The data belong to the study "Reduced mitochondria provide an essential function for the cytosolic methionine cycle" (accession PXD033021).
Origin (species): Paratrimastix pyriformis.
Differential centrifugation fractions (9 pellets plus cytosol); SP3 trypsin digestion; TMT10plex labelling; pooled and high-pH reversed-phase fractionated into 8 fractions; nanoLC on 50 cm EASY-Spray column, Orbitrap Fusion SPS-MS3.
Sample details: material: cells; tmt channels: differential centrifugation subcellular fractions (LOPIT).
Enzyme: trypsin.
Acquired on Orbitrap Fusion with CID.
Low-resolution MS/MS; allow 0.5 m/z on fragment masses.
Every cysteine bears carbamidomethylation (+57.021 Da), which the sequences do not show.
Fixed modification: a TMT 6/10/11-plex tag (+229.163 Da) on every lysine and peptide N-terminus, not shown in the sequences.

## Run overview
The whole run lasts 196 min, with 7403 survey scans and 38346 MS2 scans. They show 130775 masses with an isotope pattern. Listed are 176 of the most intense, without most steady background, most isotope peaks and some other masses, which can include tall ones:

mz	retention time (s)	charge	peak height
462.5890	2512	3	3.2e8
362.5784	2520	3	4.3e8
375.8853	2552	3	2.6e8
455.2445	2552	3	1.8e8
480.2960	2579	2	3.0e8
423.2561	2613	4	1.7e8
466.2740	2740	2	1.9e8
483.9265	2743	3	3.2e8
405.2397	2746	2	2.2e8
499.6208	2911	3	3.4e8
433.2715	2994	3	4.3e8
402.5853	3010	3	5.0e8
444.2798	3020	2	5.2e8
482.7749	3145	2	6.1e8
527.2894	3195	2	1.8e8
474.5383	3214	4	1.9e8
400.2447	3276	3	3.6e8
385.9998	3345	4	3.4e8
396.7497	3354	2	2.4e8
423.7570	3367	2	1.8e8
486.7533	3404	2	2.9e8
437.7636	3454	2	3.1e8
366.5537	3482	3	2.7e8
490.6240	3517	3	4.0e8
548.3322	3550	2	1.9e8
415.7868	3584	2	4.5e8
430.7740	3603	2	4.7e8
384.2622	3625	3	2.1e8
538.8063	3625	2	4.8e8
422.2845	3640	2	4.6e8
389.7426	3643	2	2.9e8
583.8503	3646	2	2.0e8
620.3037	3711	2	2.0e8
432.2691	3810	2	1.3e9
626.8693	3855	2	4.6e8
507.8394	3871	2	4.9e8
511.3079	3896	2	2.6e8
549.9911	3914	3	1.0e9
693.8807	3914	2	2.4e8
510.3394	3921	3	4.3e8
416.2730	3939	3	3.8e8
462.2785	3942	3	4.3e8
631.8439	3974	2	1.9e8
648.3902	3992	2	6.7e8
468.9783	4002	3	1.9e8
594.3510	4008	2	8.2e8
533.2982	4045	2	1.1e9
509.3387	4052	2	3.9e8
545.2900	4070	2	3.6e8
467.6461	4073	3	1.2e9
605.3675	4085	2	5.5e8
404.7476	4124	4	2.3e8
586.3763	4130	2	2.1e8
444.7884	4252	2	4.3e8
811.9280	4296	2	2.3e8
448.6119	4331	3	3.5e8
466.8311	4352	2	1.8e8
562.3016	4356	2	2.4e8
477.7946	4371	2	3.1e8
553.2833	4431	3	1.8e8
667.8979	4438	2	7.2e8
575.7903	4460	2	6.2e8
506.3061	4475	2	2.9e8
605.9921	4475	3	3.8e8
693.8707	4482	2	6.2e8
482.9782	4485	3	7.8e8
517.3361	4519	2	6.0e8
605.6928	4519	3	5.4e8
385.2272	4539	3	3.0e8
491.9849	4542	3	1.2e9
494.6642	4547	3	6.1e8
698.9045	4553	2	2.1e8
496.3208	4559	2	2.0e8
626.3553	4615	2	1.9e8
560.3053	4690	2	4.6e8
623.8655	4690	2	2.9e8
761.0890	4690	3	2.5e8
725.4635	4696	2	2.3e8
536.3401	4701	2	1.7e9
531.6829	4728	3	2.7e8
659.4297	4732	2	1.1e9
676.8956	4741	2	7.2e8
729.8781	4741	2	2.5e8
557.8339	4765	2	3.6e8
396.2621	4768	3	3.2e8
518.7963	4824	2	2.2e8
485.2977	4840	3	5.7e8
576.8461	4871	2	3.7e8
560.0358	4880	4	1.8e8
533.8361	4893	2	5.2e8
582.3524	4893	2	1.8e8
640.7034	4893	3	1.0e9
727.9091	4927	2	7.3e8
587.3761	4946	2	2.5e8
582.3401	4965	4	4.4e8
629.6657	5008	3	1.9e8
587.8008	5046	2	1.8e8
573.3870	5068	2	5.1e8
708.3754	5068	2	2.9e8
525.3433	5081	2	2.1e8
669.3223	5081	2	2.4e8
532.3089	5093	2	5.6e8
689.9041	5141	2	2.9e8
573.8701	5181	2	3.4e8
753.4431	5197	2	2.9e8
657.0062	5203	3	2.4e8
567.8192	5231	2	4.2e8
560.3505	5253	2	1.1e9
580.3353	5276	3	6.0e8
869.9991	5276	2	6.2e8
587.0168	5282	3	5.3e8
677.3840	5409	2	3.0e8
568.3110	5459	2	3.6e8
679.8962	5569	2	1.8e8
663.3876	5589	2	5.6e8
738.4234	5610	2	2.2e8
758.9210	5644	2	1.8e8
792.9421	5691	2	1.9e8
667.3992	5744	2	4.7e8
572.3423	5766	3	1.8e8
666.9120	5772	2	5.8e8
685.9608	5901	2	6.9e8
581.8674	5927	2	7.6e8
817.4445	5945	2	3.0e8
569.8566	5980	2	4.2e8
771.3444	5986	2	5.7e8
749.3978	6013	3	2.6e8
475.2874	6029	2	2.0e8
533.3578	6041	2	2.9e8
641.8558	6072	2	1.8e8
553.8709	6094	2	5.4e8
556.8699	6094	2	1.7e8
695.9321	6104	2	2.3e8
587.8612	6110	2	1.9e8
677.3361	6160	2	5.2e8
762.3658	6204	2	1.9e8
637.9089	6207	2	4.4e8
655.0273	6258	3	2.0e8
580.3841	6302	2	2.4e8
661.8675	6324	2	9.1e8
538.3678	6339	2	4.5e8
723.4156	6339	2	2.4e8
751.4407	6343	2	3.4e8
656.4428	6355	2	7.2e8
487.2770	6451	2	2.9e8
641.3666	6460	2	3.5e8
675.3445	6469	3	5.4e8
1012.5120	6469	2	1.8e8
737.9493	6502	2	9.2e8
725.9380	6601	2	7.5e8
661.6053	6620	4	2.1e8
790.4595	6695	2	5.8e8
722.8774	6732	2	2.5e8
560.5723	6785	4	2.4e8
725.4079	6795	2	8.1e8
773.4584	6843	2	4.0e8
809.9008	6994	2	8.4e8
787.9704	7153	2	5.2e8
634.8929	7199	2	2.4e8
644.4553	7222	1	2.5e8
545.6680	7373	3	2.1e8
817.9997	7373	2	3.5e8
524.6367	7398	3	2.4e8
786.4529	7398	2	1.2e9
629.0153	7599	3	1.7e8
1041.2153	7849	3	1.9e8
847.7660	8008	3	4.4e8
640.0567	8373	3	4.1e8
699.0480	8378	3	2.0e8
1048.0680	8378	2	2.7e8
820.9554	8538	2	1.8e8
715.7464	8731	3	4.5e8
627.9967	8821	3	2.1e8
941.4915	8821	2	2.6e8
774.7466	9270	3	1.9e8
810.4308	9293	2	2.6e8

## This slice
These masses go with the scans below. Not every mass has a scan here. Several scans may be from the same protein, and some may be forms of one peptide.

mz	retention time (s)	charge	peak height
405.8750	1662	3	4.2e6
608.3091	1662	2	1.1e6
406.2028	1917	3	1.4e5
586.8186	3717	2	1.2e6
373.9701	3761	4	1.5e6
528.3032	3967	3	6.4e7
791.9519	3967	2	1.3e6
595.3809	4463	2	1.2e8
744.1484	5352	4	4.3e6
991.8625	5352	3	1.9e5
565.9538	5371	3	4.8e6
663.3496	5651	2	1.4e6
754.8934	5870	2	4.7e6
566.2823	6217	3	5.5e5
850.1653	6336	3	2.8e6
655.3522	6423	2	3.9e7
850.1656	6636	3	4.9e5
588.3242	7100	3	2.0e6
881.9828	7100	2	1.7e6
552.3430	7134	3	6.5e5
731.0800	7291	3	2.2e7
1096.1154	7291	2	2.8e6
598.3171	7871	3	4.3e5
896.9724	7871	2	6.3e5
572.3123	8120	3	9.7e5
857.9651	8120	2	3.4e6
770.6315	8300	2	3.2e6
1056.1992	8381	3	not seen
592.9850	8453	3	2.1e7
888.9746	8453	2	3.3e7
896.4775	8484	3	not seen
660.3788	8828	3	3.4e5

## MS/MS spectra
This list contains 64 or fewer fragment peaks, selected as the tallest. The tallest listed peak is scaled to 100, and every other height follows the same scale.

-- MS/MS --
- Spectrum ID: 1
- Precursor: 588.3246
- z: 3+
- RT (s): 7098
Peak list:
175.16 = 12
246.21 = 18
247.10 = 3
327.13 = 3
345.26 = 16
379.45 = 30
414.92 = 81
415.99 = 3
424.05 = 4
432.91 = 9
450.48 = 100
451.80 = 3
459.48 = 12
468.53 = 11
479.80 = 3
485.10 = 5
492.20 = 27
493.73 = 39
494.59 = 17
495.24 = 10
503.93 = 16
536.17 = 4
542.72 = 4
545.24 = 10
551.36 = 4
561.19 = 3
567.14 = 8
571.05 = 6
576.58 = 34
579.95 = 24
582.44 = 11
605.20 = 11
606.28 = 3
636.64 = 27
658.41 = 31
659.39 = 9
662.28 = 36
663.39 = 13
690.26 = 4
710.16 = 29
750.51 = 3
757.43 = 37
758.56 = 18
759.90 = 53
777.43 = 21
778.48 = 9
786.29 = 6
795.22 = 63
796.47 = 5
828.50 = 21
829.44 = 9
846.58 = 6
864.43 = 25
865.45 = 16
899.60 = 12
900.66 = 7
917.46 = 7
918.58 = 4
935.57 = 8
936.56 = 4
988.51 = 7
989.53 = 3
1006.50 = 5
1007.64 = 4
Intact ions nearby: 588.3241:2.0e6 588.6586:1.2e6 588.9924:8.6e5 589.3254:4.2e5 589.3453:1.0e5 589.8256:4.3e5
Peptide candidates:
* LSDIVAASDGIM[Oxidation]VAR	confident, 99%
Protein: Pyruvate kinase (PAPYR_3216, A0ABQ8UQ29)
Peak labels: y1 (175.16), y2 (246.21), y3 (345.26), y4 (492.20), y6 (662.28), y7 (777.43), y8 (864.43), y8++ (432.91), y9 (935.57), y9++ (468.53), y10 (1006.50), y10++ (503.93), b3 (545.24), b4 (658.41), b5 (757.43), b6 (828.50), b6++ (414.92), b7 (899.60), b7++ (450.48), b8++ (493.73), b9++ (551.36), b10++ (579.95), b11++ (636.64), b12++ (710.16), b13++ (759.90), b14++ (795.22), y3-H2O (327.13), y9-H2O (917.46), y10-H2O (988.51), b13-H2O++ (750.51), precursor-H2O+++ (582.44), b4 isotope (659.39), y6 isotope (663.39), b5 isotope (758.56), y7 isotope (778.48), b6 isotope (829.44), y8 isotope (865.45), b7 isotope (900.66), y9-H2O isotope (918.58), y9 isotope (936.56)

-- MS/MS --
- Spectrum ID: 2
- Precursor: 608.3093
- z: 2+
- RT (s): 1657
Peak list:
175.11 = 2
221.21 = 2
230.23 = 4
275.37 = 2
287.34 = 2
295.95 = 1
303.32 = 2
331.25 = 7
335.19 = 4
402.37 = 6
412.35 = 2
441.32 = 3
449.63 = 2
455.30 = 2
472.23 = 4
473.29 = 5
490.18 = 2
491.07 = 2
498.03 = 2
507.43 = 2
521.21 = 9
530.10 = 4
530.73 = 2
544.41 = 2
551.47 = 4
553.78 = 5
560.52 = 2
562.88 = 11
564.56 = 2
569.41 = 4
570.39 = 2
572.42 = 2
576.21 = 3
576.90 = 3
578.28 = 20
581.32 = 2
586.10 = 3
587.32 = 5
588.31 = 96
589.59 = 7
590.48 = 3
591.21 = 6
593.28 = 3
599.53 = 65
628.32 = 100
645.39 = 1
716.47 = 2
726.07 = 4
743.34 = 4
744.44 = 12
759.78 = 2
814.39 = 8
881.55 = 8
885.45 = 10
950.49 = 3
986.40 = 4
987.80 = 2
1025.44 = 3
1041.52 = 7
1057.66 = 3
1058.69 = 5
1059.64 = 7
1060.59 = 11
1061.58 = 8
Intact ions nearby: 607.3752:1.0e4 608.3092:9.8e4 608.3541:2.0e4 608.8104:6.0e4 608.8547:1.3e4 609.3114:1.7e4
Peptide candidates:
* TAADGVHCR	confident, 99%
Protein: Pyruvate kinase (PAPYR_3216, A0ABQ8UQ29)
Peak labels: y1 (175.11), y2 (335.19), y3 (472.23), y5 (628.32), y6 (743.34), y7 (814.39), y8 (885.45), b1 (331.25), b2 (402.37), b3 (473.29), b4 (588.31), b5 (645.39), b6 (744.44), b7 (881.55), b8 (1041.52), b8++ (521.21), a1 (303.32), precursor-H2O++ (599.53)

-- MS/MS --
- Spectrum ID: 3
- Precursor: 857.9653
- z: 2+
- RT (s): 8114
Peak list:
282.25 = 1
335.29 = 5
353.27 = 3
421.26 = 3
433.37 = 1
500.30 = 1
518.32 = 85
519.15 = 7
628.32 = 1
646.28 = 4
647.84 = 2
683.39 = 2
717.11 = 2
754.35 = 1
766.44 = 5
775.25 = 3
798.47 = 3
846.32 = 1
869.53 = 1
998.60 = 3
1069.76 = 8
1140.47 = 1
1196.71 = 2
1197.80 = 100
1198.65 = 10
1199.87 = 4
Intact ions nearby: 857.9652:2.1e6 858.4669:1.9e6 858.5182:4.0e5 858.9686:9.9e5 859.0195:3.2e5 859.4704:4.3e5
Peptide candidates:
* QILVDAEAQPPSAF	confident, 99%
Protein: Pyruvate kinase (PAPYR_3216, A0ABQ8UQ29)
Peak labels: y4 (421.26), y5 (518.32), y6 (646.28), b4 (683.39), b5 (798.47), b6 (869.53), b7 (998.60), b8 (1069.76), b9 (1197.80), y5 isotope (519.15), b9 isotope (1198.65)

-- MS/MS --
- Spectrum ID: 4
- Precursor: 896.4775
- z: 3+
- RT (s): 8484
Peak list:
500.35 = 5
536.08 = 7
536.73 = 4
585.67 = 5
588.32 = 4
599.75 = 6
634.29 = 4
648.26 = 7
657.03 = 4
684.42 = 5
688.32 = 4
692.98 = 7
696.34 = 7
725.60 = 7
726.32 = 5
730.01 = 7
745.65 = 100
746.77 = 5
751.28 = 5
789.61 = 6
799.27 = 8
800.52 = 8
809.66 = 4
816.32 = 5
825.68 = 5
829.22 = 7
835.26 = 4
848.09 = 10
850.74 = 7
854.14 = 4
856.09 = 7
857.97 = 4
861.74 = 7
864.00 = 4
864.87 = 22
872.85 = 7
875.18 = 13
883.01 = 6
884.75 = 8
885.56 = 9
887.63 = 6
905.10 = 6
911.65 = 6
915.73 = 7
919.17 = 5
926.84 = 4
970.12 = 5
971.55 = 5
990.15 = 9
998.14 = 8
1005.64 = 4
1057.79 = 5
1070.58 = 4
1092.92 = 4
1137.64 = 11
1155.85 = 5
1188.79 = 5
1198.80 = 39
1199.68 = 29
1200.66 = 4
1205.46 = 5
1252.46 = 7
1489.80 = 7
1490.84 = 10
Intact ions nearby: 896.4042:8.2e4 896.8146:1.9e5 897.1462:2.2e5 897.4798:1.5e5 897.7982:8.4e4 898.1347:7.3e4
Peptide candidates:
* Q[Deamidated]ILVDAEAQPPSAFSSQLADITR	leaning, 80%
Protein: Pyruvate kinase (PAPYR_3216, A0ABQ8UQ29), if the peptide is right
Peak labels: y10 (1137.64), y14 (1489.80), y14++ (745.65), y15++ (809.66), b4 (684.42), b8 (1070.58), b9 (1198.80), y8-H2O (885.56), y15-H2O++ (800.52), b9 isotope (1199.68)

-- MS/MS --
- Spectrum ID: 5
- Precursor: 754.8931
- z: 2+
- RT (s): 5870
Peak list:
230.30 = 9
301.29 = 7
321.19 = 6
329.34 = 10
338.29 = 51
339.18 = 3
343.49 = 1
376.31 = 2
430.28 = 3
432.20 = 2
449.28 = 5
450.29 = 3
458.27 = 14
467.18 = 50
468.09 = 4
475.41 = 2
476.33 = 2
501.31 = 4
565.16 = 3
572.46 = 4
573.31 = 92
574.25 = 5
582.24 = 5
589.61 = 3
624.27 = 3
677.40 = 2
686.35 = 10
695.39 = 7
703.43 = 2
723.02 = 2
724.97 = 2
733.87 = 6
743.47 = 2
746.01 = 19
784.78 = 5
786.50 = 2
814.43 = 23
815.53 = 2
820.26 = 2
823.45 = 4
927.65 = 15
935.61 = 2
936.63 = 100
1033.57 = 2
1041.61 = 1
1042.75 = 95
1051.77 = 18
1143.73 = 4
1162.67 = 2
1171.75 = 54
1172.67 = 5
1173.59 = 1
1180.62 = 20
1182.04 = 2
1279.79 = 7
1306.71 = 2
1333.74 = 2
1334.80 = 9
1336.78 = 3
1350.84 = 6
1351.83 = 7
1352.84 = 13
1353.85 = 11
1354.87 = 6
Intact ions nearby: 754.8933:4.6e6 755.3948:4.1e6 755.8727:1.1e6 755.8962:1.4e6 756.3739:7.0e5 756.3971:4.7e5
Peptide candidates:
* VEDLQLDEYR	confident, 99%
Protein: ADPribosylglycohydrolase superfamily protein (PAPYR_3666, A0ABQ8UP89)
Peak labels: y2 (338.29), y3 (467.18), y4 (582.24), y5 (695.39), y6 (823.45), y7 (936.63), y8 (1051.77), y9 (1180.62), b1 (329.34), b2 (458.27), b3 (573.31), b4 (686.35), b5 (814.43), b6 (927.65), b7 (1042.75), b8 (1171.75), b9 (1334.80), y2-NH3 (321.19), y3-H2O (449.28), y9-H2O (1162.67), a1 (301.29), a2 (430.28), a5 (786.50), a8 (1143.73), a9 (1306.71), precursor-H2O++ (746.01), y3 isotope (468.09), b3 isotope (574.25), b5 isotope (815.53), b8 isotope (1172.67)

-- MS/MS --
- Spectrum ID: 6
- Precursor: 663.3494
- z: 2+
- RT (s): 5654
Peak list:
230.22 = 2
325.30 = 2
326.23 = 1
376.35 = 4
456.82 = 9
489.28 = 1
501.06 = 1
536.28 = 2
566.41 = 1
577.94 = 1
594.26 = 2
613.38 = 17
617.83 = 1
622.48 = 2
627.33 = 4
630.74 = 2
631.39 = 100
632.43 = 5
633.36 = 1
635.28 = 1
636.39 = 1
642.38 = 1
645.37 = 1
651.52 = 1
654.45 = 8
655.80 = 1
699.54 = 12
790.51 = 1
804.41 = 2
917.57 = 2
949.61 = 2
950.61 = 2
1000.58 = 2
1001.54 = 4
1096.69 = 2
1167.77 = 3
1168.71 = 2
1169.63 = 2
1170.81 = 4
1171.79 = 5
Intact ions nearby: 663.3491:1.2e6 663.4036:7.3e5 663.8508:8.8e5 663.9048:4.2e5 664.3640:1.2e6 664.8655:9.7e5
Peptide candidates:
* GCFPILM[Oxidation]SR	fairly confident, 90%
Protein: Pyruvate kinase (PAPYR_3216, A0ABQ8UQ29)
Peak labels: precursor-H2O++ (654.45)

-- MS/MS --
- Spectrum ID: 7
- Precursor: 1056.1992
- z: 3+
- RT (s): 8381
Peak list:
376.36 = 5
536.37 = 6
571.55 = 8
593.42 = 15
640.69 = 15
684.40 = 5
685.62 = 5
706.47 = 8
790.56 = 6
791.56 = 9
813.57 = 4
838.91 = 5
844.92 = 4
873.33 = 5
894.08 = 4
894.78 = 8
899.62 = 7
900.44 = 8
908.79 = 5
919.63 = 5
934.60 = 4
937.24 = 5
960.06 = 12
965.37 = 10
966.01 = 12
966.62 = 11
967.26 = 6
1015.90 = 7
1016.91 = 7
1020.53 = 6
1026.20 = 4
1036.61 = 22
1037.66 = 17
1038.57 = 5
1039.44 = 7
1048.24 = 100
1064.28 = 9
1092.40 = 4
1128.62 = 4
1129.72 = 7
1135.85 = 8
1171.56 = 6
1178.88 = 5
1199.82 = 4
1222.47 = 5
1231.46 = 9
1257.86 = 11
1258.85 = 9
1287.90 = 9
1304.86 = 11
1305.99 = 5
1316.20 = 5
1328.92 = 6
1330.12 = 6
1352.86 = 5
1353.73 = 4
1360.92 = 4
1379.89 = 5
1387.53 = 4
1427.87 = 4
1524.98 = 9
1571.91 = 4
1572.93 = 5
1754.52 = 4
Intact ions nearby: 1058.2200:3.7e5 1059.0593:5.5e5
Peptide candidates:
* TVINEITQEAGDADTN[Deamidated]GAVAGAMLGCK at M+1	fairly confident, 85%
Protein: ADPribosylglycohydrolase superfamily protein (PAPYR_3666, A0ABQ8UP89)
Peak labels: y1 (376.36), y2 (536.37), y3 (593.42), y4 (706.47), y7 (965.37), y8 (1036.61), y9 (1135.85), y17++ (919.63), b6 (899.62), b8 (1128.62), b9 (1257.86), b10 (1328.92), b13 (1571.91), b15++ (894.78), b21++ (1129.72), y8 isotope (1037.66), b9 isotope (1258.85), b13 isotope (1572.93)

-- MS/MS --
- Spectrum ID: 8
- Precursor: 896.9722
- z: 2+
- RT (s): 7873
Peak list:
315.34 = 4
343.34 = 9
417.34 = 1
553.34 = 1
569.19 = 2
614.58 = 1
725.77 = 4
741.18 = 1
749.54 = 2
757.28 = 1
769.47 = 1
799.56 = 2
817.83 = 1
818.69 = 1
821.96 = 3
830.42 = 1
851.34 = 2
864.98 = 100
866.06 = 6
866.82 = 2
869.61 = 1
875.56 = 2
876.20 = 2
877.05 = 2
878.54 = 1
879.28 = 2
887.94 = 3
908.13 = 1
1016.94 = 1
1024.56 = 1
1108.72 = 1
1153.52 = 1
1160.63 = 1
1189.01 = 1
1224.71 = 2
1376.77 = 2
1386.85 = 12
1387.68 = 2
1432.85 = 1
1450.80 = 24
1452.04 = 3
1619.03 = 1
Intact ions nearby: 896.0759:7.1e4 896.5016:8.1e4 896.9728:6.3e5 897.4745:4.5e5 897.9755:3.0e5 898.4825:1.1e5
Peptide candidates:
* IPEAEM[Oxidation]AFIELER	confident, 99%
Protein: Pyruvate kinase (PAPYR_3216, A0ABQ8UQ29)
Peak labels: y3 (417.34), y12 (1450.80), y12++ (725.77), b1 (343.34), b5 (769.47), b10 (1376.77), a1 (315.34), precursor-H2O++ (887.94)

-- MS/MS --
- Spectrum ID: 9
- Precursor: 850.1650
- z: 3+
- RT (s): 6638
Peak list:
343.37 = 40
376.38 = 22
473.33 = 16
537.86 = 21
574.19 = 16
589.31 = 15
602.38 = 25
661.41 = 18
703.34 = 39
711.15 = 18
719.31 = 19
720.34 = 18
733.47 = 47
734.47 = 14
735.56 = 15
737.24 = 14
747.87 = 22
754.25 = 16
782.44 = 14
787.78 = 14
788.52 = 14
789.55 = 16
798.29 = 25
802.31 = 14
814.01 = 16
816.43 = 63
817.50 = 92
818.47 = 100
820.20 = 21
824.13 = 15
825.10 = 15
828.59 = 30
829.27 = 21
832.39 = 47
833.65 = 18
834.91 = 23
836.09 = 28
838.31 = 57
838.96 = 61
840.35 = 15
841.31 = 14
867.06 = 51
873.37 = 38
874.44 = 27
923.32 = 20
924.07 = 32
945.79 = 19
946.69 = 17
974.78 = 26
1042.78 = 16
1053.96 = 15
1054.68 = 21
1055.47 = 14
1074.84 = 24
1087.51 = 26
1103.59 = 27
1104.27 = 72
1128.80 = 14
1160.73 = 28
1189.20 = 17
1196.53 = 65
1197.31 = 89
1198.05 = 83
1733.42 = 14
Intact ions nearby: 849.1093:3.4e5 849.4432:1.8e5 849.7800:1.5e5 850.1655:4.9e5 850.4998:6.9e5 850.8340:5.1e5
Peptide candidates:
* IVCTIGPASCSVEVLKK	confident, 99%
Protein: Pyruvate kinase (PAPYR_3216, A0ABQ8UQ29)
Peak labels: y1 (376.38), y2 (733.47), y4++ (473.33), y5++ (537.86), y8++ (711.15), y9++ (754.25), y11++ (838.96), y12++ (867.06), y13++ (923.32), y15++ (1053.96), y16++ (1103.59), b3 (602.38), b4 (703.34), b5 (816.43), b6 (873.37), b13++ (802.31), b16++ (1087.51), y3-H2O (828.59), y2 isotope (734.47), b6 isotope (874.44)

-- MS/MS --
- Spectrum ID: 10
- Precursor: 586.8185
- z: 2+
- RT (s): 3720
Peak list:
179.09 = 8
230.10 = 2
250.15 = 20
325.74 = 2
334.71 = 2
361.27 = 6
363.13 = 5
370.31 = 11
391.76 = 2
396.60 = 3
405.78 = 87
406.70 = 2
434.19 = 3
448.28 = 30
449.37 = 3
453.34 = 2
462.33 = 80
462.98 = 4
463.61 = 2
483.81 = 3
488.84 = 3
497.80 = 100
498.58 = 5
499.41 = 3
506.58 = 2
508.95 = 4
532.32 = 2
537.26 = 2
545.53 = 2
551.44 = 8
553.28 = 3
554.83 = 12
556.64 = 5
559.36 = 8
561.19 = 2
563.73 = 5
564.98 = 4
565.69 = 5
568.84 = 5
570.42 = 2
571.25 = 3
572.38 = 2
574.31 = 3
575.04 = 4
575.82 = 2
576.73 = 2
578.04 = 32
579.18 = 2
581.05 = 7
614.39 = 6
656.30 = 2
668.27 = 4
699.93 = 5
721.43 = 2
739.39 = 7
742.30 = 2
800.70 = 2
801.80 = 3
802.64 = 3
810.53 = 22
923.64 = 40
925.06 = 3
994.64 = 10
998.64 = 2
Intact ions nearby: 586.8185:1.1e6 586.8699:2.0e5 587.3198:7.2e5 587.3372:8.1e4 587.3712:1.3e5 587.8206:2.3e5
Peptide candidates:
* LTHSAAIAC	confident, 99%
Protein: Pyruvate kinase (PAPYR_3216, A0ABQ8UQ29)
Peak labels: y1 (179.09), y2 (250.15), y3 (363.13), y4 (434.19), b5 (739.39), b5++ (370.31), b6 (810.53), b6++ (405.78), b7 (923.64), b7++ (462.33), b8 (994.64), b8++ (497.80), y6-H2O (574.31), b5-H2O (721.43), precursor-H2O++ (578.04)

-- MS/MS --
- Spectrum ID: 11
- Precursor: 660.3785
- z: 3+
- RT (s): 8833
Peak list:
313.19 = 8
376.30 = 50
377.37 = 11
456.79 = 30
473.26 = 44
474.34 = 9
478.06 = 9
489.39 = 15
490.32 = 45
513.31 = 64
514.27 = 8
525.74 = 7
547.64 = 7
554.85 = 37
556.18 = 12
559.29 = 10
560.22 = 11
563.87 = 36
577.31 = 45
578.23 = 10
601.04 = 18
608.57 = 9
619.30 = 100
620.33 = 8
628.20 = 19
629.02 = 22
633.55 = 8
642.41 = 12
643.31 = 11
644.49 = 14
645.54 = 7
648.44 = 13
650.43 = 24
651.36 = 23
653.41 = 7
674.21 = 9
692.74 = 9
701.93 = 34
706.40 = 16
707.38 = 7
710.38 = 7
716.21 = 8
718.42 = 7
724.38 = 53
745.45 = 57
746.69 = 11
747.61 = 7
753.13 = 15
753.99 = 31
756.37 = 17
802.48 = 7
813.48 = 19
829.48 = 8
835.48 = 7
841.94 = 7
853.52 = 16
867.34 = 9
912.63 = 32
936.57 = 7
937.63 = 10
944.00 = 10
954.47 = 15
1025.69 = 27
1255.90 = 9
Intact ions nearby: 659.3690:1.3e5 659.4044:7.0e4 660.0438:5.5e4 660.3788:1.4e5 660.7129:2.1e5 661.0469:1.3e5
Peptide candidates:
* GIGDAIGVITEFSNK	confident, 99%
Protein: ADPribosylglycohydrolase superfamily protein (PAPYR_3666, A0ABQ8UP89)
Peak labels: y1 (376.30), y2 (490.32), y3 (577.31), y4 (724.38), y5 (853.52), y6 (954.47), y6++ (478.06), b6 (756.37), b7 (813.48), b8 (912.63), b8++ (456.79), b9 (1025.69), b9++ (513.31), b10++ (563.87), b11 (1255.90), b12++ (701.93), b13++ (745.45), b14++ (802.48), y3-H2O (559.29), y4-H2O (706.40), y5-H2O (835.48), y6-H2O (936.57), y12-H2O++ (753.13), b10-H2O++ (554.85), b11-H2O++ (619.30), y1 isotope (377.37), y3 isotope (578.23)

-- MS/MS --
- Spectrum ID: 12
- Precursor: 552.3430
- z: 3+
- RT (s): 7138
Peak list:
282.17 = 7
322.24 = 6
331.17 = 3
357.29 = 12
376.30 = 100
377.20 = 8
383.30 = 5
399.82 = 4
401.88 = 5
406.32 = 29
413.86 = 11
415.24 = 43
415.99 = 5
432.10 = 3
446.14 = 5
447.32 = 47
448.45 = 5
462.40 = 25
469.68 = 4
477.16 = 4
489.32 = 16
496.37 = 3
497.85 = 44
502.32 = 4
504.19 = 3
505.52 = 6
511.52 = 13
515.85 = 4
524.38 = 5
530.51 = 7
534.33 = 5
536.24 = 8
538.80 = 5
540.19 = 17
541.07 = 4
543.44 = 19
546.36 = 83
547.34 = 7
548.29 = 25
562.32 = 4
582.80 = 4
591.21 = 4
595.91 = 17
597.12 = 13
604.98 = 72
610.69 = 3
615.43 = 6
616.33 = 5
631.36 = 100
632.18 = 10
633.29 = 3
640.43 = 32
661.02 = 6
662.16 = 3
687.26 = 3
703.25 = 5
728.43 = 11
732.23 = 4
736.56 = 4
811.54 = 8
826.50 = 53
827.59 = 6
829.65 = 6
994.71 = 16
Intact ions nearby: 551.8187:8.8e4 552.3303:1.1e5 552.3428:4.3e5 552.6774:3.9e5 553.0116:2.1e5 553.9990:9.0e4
Peptide candidates:
* TDLGPLPALTAK	confident, 99%
Protein: Pyruvate kinase (PAPYR_3216, A0ABQ8UQ29)
Peak labels: y1 (376.30), y2 (447.32), y3 (548.29), y6 (829.65), y6++ (415.24), b5++ (357.29), b6 (826.50), b6++ (413.86), b7++ (462.40), b8 (994.71), b8++ (497.85), b10++ (604.98), b11++ (640.43), y6-H2O (811.54), y6-H2O++ (406.32), y8-H2O++ (511.52), b10-H2O++ (595.91), b11-H2O++ (631.36), precursor-H2O+++ (546.36), y1 isotope (377.20), y2 isotope (448.45), b6 isotope (827.59)

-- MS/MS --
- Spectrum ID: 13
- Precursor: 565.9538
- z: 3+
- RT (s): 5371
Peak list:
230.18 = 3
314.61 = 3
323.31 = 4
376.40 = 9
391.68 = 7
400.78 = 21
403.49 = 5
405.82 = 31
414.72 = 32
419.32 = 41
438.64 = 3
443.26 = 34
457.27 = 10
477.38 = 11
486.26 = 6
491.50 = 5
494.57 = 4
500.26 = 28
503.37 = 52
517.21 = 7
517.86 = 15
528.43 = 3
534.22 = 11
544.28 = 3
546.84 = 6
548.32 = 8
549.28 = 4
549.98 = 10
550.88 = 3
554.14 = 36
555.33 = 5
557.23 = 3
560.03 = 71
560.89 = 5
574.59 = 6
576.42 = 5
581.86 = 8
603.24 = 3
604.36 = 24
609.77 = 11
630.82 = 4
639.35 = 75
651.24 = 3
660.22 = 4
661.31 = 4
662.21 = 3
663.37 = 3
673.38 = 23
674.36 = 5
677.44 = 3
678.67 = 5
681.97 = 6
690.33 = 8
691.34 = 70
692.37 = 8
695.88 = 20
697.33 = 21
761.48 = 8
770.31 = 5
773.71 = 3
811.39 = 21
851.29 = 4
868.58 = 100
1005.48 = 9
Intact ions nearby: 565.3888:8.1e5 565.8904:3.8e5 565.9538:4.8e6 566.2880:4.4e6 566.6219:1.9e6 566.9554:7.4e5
Peptide candidates:
* LNFSHGNYDLMR	confident, 99%
Protein: Pyruvate kinase (PAPYR_3216, A0ABQ8UQ29)
Peak labels: y3 (419.32), y4 (534.22), y5 (697.33), y6 (811.39), y7 (868.58), y8 (1005.48), y8++ (503.37), y9++ (546.84), y11++ (677.44), b2 (457.27), b3 (604.36), b4 (691.34), b5++ (414.72), b6++ (443.26), b7++ (500.26), b8++ (581.86), b9++ (639.35), b10++ (695.88), b11++ (761.48), y4-NH3 (517.21), b4-H2O (673.38), a3 (576.42), precursor-H2O+++ (560.03), b4 isotope (692.37)

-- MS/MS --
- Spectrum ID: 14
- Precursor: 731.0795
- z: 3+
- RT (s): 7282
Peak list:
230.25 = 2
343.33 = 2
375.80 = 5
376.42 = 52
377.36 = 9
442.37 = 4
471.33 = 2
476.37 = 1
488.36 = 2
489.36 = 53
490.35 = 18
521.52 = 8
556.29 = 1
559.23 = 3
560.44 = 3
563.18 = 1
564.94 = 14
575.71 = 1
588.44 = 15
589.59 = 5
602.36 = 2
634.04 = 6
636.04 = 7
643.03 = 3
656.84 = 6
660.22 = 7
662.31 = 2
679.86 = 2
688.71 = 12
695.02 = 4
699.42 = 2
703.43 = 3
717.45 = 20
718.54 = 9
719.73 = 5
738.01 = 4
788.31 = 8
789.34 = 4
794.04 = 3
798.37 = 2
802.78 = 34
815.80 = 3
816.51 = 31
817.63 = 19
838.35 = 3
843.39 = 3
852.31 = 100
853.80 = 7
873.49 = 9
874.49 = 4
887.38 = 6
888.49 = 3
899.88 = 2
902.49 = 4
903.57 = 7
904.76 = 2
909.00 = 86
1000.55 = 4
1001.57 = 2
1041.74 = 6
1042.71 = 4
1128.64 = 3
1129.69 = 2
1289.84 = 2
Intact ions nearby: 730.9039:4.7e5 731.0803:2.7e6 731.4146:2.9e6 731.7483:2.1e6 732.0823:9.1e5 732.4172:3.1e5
Compared with scan 9, the neutral mass is about 357.26 Da lighter. Recurring here: scan 9's b3, b4, b6, b13++ and y1.
Peptide candidates:
* IVCTIGPASCSVEVLK	confident, 99%
Protein: Pyruvate kinase (PAPYR_3216, A0ABQ8UQ29)
Peak labels: y1 (376.42), y2 (489.36), y3 (588.44), y4 (717.45), y6 (903.57), b1 (343.33), b2 (442.37), b3 (602.36), b4 (703.43), b6 (873.49), b8 (1041.74), b8++ (521.52), b9 (1128.64), b9++ (564.94), b12++ (738.01), b13++ (802.78), b14++ (852.31), y4-H2O (699.42), y11++ or b11++ (688.71), y5 or b5 (816.51), y1 isotope (377.36), y2 isotope (490.35), y3 isotope (589.59), y4 isotope (718.54), b6 isotope (874.49), y6 isotope (904.76), b8 isotope (1042.71), b9 isotope (1129.69)

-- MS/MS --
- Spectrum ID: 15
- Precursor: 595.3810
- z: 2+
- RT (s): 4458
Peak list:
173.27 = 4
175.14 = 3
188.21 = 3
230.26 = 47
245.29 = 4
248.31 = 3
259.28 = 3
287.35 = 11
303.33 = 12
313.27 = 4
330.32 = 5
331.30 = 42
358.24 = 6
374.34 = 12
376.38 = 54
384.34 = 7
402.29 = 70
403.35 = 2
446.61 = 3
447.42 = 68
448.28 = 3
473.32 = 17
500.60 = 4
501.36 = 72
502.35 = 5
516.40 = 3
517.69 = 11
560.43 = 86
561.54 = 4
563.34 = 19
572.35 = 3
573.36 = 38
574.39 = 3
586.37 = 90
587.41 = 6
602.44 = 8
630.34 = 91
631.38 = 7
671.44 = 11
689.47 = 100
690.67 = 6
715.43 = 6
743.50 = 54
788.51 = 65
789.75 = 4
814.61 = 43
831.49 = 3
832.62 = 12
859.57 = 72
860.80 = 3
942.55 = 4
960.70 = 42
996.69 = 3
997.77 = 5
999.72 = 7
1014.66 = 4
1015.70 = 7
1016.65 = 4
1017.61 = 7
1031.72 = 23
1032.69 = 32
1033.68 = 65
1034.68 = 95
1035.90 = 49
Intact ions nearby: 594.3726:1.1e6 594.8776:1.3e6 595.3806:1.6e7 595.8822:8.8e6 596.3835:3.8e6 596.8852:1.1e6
Peptide candidates:
* TAVELAK	confident, 99%
Protein: Pyruvate kinase (PAPYR_3216, A0ABQ8UQ29)
Peak labels: y1 (376.38), y2 (447.42), y3 (560.43), y4 (689.47), y5 (788.51), y6 (859.57), b1 (331.30), b2 (402.29), b3 (501.36), b4 (630.34), b5 (743.50), b6 (814.61), y1-H2O (358.24), y4-H2O (671.44), b2-H2O (384.34), a1 (303.33), a2 (374.34), a3 (473.32), a4 (602.44), precursor-H2O++ (586.37), b2 isotope (403.35), y2 isotope (448.28), b3 isotope (502.35), y3 isotope (561.54), b4 isotope (631.38)

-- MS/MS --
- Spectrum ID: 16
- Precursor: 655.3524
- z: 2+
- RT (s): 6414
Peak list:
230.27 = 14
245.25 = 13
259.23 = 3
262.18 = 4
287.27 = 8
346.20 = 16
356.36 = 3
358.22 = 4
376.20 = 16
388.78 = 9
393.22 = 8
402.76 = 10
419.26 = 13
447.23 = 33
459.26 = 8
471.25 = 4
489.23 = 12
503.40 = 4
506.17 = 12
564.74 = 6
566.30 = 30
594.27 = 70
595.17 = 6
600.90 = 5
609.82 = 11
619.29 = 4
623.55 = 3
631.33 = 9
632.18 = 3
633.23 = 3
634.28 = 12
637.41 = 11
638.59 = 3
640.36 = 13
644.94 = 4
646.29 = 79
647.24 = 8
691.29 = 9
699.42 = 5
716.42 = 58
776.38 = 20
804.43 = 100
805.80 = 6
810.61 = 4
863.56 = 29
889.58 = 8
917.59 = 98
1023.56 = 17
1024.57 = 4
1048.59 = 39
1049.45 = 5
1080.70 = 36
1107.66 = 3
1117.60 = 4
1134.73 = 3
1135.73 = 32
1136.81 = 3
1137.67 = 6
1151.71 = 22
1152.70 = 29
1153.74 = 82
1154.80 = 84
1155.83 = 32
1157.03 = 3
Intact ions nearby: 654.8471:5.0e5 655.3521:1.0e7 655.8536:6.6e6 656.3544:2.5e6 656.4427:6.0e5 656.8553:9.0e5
Peptide candidates:
* GCFPILMSR	confident, 99%
Protein: Pyruvate kinase (PAPYR_3216, A0ABQ8UQ29)
Peak labels: y2 (262.18), y3 (393.22), y4 (506.17), y5 (619.29), y6 (716.42), y7 (863.56), y8 (1023.56), b1 (287.27), b2 (447.23), b3 (594.27), b4 (691.29), b5 (804.43), b6 (917.59), b7 (1048.59), b8 (1135.73), y3-NH3 (376.20), y4-NH3 (489.23), y6-NH3 (699.42), b8-H2O (1117.60), a1 (259.23), a2 (419.26), a3 (566.30), a6 (889.58), a8 (1107.66), precursor-H2O++ (646.29), b3 isotope (595.17), y8 isotope (1024.57), b7 isotope (1049.45), b8 isotope (1136.81)

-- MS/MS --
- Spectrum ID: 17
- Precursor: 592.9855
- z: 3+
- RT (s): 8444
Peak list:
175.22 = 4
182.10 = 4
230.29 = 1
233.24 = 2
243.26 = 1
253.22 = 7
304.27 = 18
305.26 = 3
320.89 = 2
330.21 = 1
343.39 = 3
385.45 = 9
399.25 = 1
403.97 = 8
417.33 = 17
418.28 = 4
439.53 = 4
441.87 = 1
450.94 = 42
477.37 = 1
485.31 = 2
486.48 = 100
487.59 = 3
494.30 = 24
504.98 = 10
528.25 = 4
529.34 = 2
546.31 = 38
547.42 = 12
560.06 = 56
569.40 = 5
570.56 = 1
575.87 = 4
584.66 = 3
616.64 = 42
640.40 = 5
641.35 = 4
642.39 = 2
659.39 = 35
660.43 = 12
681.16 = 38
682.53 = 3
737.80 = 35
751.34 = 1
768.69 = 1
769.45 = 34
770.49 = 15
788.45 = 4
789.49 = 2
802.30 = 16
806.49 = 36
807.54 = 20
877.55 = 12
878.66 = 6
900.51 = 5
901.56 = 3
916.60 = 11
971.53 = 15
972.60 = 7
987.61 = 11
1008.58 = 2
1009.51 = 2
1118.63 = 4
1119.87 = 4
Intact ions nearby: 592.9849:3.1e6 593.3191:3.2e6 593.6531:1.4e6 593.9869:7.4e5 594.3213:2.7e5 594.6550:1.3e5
Compared with scan 8, this peptide measures about 16.00 Da lighter. Shared peaks include scan 8's b1, b5 and y3.
Peptide candidates:
* IPEAEMAFIELER	confident, 99%
Protein: Pyruvate kinase (PAPYR_3216, A0ABQ8UQ29)
Peak labels: y1 (175.22), y2 (304.27), y3 (417.33), y4 (546.31), y5 (659.39), y6 (806.49), y6++ (403.97), y7 (877.55), y7++ (439.53), y8 (1008.58), y8++ (504.98), b1 (343.39), b4 (640.40), b5 (769.45), b5++ (385.45), b6 (900.51), b6++ (450.94), b7 (971.53), b7++ (486.48), b8 (1118.63), b8++ (560.06), b9++ (616.64), b10++ (681.16), b11++ (737.80), b12++ (802.30), y4-H2O (528.25), y6-H2O (788.45), y3 isotope (418.28), y4-H2O isotope (529.34), y4 isotope (547.42), y5 isotope (660.43), b5 isotope (770.49), y6 isotope (807.54), y7 isotope (878.66), b6 isotope (901.56), b7 isotope (972.60), y8 isotope (1009.51)

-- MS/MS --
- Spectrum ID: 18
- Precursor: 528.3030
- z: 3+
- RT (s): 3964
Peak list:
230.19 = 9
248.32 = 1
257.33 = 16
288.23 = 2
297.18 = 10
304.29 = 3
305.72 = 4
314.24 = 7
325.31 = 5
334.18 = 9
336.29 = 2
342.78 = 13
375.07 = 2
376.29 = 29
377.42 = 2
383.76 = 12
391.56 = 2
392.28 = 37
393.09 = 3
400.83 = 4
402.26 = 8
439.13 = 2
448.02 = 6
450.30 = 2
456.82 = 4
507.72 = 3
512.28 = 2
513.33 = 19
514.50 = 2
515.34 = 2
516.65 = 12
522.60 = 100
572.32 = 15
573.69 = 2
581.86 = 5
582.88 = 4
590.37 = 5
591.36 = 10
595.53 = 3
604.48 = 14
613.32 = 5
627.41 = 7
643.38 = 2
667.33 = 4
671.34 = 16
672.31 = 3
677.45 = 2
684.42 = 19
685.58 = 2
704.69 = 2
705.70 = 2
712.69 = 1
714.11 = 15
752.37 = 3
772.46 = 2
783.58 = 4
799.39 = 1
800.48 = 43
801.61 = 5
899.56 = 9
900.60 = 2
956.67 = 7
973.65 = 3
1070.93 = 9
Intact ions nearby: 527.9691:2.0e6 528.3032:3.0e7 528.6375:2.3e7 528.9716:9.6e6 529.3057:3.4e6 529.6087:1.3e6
Peptide candidates:
* GDLGVEVGNHK	confident, 99%
Protein: Pyruvate kinase (PAPYR_3216, A0ABQ8UQ29)
Peak labels: y1 (376.29), y2 (513.33), y2++ (257.33), y3 (627.41), y3++ (314.24), y4 (684.42), y4++ (342.78), y5 (783.58), y5++ (392.28), y6++ (456.82), y9++ (591.36), b2 (402.26), b3 (515.34), b4 (572.32), b5 (671.34), b5++ (336.29), b6 (800.48), b6++ (400.83), b7 (899.56), b7++ (450.30), b8 (956.67), b10++ (604.48), precursor-H2O+++ (522.60), y1 isotope (377.42), y2 isotope (514.50), b5 isotope (672.31), y4 isotope (685.58), b6 isotope (801.61), b7 isotope (900.60)

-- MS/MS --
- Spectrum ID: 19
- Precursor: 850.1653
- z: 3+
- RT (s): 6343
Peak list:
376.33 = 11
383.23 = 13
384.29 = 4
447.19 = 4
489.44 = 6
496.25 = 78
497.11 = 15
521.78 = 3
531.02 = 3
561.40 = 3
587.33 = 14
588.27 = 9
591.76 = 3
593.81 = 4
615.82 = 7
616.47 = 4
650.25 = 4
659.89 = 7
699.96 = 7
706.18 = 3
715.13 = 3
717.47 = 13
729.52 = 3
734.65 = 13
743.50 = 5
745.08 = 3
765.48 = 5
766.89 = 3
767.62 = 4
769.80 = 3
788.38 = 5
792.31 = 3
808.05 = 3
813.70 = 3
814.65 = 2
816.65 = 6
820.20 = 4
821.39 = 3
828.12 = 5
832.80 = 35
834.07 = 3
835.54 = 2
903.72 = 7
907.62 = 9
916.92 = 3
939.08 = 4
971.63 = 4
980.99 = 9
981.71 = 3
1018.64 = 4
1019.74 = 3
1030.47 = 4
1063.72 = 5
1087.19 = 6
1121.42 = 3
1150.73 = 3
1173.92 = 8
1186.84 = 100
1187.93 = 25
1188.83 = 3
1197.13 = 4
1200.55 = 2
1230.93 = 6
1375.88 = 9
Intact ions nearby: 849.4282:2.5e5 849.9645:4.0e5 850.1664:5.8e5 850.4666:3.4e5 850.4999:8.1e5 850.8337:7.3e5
Against scan 14, this peptide measures about 357.26 Da heavier. The peaks in common include that scan's y1, y2, y4 and y6. Shifted by that mass, divided by the ion's charge: scan 14's b6 to 1230.93 (b7 here), b13++ to 980.99 (b14++ here).
Peptide candidates:
* KIVCTIGPASCSVEVLK	confident, 99%
Protein: Pyruvate kinase (PAPYR_3216, A0ABQ8UQ29)
Peak labels: y1 (376.33), y2 (489.44), y4 (717.47), y5 (816.65), y6 (903.72), y7 (1063.72), y8 (1150.73), y11 (1375.88), y12++ (745.08), b6 (1173.92), b7 (1230.93), b14++ (980.99), b16++ (1087.19), b10-H2O++ (734.65), b13-H2O++ (907.62), b1 or b6++ (587.33)

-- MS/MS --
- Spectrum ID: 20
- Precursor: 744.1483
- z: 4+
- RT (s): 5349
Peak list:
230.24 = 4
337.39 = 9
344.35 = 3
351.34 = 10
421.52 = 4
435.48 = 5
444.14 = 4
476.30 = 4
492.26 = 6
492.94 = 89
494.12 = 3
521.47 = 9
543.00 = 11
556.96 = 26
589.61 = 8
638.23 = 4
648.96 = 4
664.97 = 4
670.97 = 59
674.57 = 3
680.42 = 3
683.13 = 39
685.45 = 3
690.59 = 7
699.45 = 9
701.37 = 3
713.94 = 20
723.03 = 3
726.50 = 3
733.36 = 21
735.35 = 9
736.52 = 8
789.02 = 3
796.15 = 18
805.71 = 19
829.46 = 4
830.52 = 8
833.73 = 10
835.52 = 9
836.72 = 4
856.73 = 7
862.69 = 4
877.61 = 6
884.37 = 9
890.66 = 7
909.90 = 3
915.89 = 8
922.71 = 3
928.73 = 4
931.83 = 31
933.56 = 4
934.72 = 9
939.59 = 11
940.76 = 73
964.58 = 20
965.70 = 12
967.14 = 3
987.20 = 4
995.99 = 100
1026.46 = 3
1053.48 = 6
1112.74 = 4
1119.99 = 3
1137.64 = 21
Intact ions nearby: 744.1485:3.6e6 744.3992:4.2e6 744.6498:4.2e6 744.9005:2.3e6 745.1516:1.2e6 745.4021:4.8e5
Peptide candidates:
* NKPADGAPSTPDREDEVFISTLR	confident, 99%
Protein: Ribosome biogenesis regulatory protein (PAPYR_9648, A0ABQ8U7W7)
Peak labels: y4 (476.30), y7 (835.52), y8 (964.58), y11++ (683.13), y13++ (789.02), y16++ (931.83), y17++ (967.14), y18++ (995.99), b1 (344.35), b2 (701.37), b2++ (351.34), b4++ (435.48), b5++ (492.94), b6++ (521.47), b7 (1112.74), b7++ (556.96), b9++ (648.96), b10++ (699.45), b12++ (805.71), b15+++ (670.97), b16+++ (713.94), b19+++ (833.73), y8 isotope (965.70)

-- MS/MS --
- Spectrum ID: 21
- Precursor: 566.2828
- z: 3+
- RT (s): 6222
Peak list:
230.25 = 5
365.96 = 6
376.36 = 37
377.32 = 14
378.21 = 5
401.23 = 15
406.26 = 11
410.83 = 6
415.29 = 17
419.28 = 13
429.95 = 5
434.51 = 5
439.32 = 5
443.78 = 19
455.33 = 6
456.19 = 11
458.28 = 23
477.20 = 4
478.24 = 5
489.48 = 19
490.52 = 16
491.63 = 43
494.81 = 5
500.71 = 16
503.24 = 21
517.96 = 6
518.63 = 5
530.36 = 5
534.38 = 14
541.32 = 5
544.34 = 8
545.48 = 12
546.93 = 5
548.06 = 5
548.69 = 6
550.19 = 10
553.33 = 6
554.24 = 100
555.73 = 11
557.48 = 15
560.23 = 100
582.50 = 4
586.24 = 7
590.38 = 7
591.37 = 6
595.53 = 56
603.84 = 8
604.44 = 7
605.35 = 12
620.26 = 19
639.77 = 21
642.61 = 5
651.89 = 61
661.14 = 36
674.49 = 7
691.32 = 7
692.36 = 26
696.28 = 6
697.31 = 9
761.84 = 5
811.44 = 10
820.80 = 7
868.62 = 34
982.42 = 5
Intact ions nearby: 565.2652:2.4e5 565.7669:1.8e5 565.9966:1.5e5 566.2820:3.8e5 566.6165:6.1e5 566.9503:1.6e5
Relative to scan 13, the neutral mass is about 0.99 Da heavier. Shared peaks include scan 13's b10++, b11++, y3, y4, y5, y6, y8++ and y9++.
Peptide candidates:
* LN[Deamidated]FSHGNYDLMR	confident, 98%
Protein: Pyruvate kinase (PAPYR_3216, A0ABQ8UQ29)
Peak labels: y3 (419.28), y4 (534.38), y5 (697.31), y6 (811.44), y6++ (406.26), y8++ (503.24), y9++ (546.93), y10++ (620.26), b2 (458.28), b3 (605.35), b4 (692.36), b5++ (415.29), b6++ (443.78), b7++ (500.71), b8++ (582.50), b9++ (639.77), b10++ (696.28), b11++ (761.84), y3-H2O (401.23), precursor-H2O+++ (560.23)

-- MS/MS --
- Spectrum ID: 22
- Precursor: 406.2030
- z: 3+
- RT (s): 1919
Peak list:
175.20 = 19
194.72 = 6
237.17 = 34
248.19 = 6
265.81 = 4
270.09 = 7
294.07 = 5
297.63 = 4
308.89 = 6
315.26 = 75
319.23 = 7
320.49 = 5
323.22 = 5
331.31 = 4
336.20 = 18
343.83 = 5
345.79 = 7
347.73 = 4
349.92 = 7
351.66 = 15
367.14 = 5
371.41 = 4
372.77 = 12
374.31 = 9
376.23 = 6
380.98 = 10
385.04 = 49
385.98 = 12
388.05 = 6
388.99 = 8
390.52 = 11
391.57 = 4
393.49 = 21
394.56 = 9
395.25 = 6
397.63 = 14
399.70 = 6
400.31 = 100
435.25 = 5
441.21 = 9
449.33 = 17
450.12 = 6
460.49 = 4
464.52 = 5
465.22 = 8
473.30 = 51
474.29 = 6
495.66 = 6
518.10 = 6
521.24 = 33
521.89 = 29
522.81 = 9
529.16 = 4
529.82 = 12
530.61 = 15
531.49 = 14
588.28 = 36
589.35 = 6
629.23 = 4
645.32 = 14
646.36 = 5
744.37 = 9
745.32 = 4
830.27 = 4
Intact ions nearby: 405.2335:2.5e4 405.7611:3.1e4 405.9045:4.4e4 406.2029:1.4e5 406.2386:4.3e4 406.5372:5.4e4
Relative to scan 2, this peptide measures about 0.98 Da heavier. Shared peaks include scan 2's b1, b3, b4, b5 and b8++.
Peptide candidates:
* TAADGVHCR[Deamidated]	fairly confident, 90%
Protein: Pyruvate kinase (PAPYR_3216, A0ABQ8UQ29)
Peak labels: y2 (336.20), y5 (629.23), y5++ (315.26), b1 (331.31), b3 (473.30), b4 (588.28), b5 (645.32), b5++ (323.22), b7++ (441.21), b8++ (521.24), a2 (374.31), y3++ or b3++ (237.17), y6++ or b6++ (372.77), b6 or y6 (744.37), precursor-H2O+++ (400.31), b3 isotope (474.29), b4 isotope (589.35), b5 isotope (646.36)

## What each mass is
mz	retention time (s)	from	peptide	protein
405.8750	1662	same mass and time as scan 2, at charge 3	TAADGVHCR	Pyruvate kinase (A0ABQ8UQ29)
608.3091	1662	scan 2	TAADGVHCR	Pyruvate kinase (A0ABQ8UQ29)
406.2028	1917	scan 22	TAADGVHCR[Deamidated]	Pyruvate kinase (A0ABQ8UQ29)
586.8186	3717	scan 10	LTHSAAIAC	Pyruvate kinase (A0ABQ8UQ29)
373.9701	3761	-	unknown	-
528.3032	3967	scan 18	GDLGVEVGNHK	Pyruvate kinase (A0ABQ8UQ29)
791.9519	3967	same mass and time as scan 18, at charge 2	GDLGVEVGNHK	Pyruvate kinase (A0ABQ8UQ29)
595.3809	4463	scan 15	TAVELAK	Pyruvate kinase (A0ABQ8UQ29)
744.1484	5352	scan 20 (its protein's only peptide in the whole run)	NKPADGAPSTPDREDEVFISTLR	Ribosome biogenesis regulatory protein (A0ABQ8U7W7) (rests on one peptide)
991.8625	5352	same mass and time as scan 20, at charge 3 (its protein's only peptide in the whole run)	NKPADGAPSTPDREDEVFISTLR	Ribosome biogenesis regulatory protein (A0ABQ8U7W7) (rests on one peptide)
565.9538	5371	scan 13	LNFSHGNYDLMR	Pyruvate kinase (A0ABQ8UQ29)
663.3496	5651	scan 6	GCFPILM[Oxidation]SR	Pyruvate kinase (A0ABQ8UQ29)
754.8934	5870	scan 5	VEDLQLDEYR	ADPribosylglycohydrolase superfamily protein (A0ABQ8UP89)
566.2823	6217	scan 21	LN[Deamidated]FSHGNYDLMR	Pyruvate kinase (A0ABQ8UQ29)
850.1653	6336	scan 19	KIVCTIGPASCSVEVLK	Pyruvate kinase (A0ABQ8UQ29)
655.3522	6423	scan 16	GCFPILMSR	Pyruvate kinase (A0ABQ8UQ29)
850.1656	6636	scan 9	IVCTIGPASCSVEVLKK	Pyruvate kinase (A0ABQ8UQ29)
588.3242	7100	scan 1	LSDIVAASDGIM[Oxidation]VAR	Pyruvate kinase (A0ABQ8UQ29)
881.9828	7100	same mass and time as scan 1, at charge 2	LSDIVAASDGIM[Oxidation]VAR	Pyruvate kinase (A0ABQ8UQ29)
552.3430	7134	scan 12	TDLGPLPALTAK	Pyruvate kinase (A0ABQ8UQ29)
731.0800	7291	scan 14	IVCTIGPASCSVEVLK	Pyruvate kinase (A0ABQ8UQ29)
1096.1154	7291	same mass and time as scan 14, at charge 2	IVCTIGPASCSVEVLK	Pyruvate kinase (A0ABQ8UQ29)
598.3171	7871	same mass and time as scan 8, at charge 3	IPEAEM[Oxidation]AFIELER	Pyruvate kinase (A0ABQ8UQ29)
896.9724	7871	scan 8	IPEAEM[Oxidation]AFIELER	Pyruvate kinase (A0ABQ8UQ29)
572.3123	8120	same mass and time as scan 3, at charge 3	QILVDAEAQPPSAF	Pyruvate kinase (A0ABQ8UQ29)
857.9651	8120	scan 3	QILVDAEAQPPSAF	Pyruvate kinase (A0ABQ8UQ29)
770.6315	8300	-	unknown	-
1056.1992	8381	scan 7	TVINEITQEAGDADTN[Deamidated]GAVAGAMLGCK at M+1	ADPribosylglycohydrolase superfamily protein (A0ABQ8UP89)
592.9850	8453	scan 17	IPEAEMAFIELER	Pyruvate kinase (A0ABQ8UQ29)
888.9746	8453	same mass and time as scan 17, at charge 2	IPEAEMAFIELER	Pyruvate kinase (A0ABQ8UQ29)
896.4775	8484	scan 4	Q[Deamidated]ILVDAEAQPPSAFSSQLADITR (uncertain)	Pyruvate kinase (A0ABQ8UQ29), if the peptide is right
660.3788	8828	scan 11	GIGDAIGVITEFSNK	ADPribosylglycohydrolase superfamily protein (A0ABQ8UP89)

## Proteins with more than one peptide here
- Scans 1, 2, 3, 6, 8, 9, 10, 12, 13, 14, 15, 16, 17, 18, 19, 21 and 22: 13 peptides of Pyruvate kinase (PAPYR_3216, A0ABQ8UQ29). These scans cover residues 6-23, 34-45, 142-150, 168-179, 236-261, 336-349, 379-394 and 432-453 of its 642 residues. Scan 4 may belong here too.
- Scans 5, 7 and 11: 3 peptides of ADPribosylglycohydrolase superfamily protein (PAPYR_3666, A0ABQ8UP89). These scans cover residues 84-98, 251-260 and 284-310 of its 405 residues.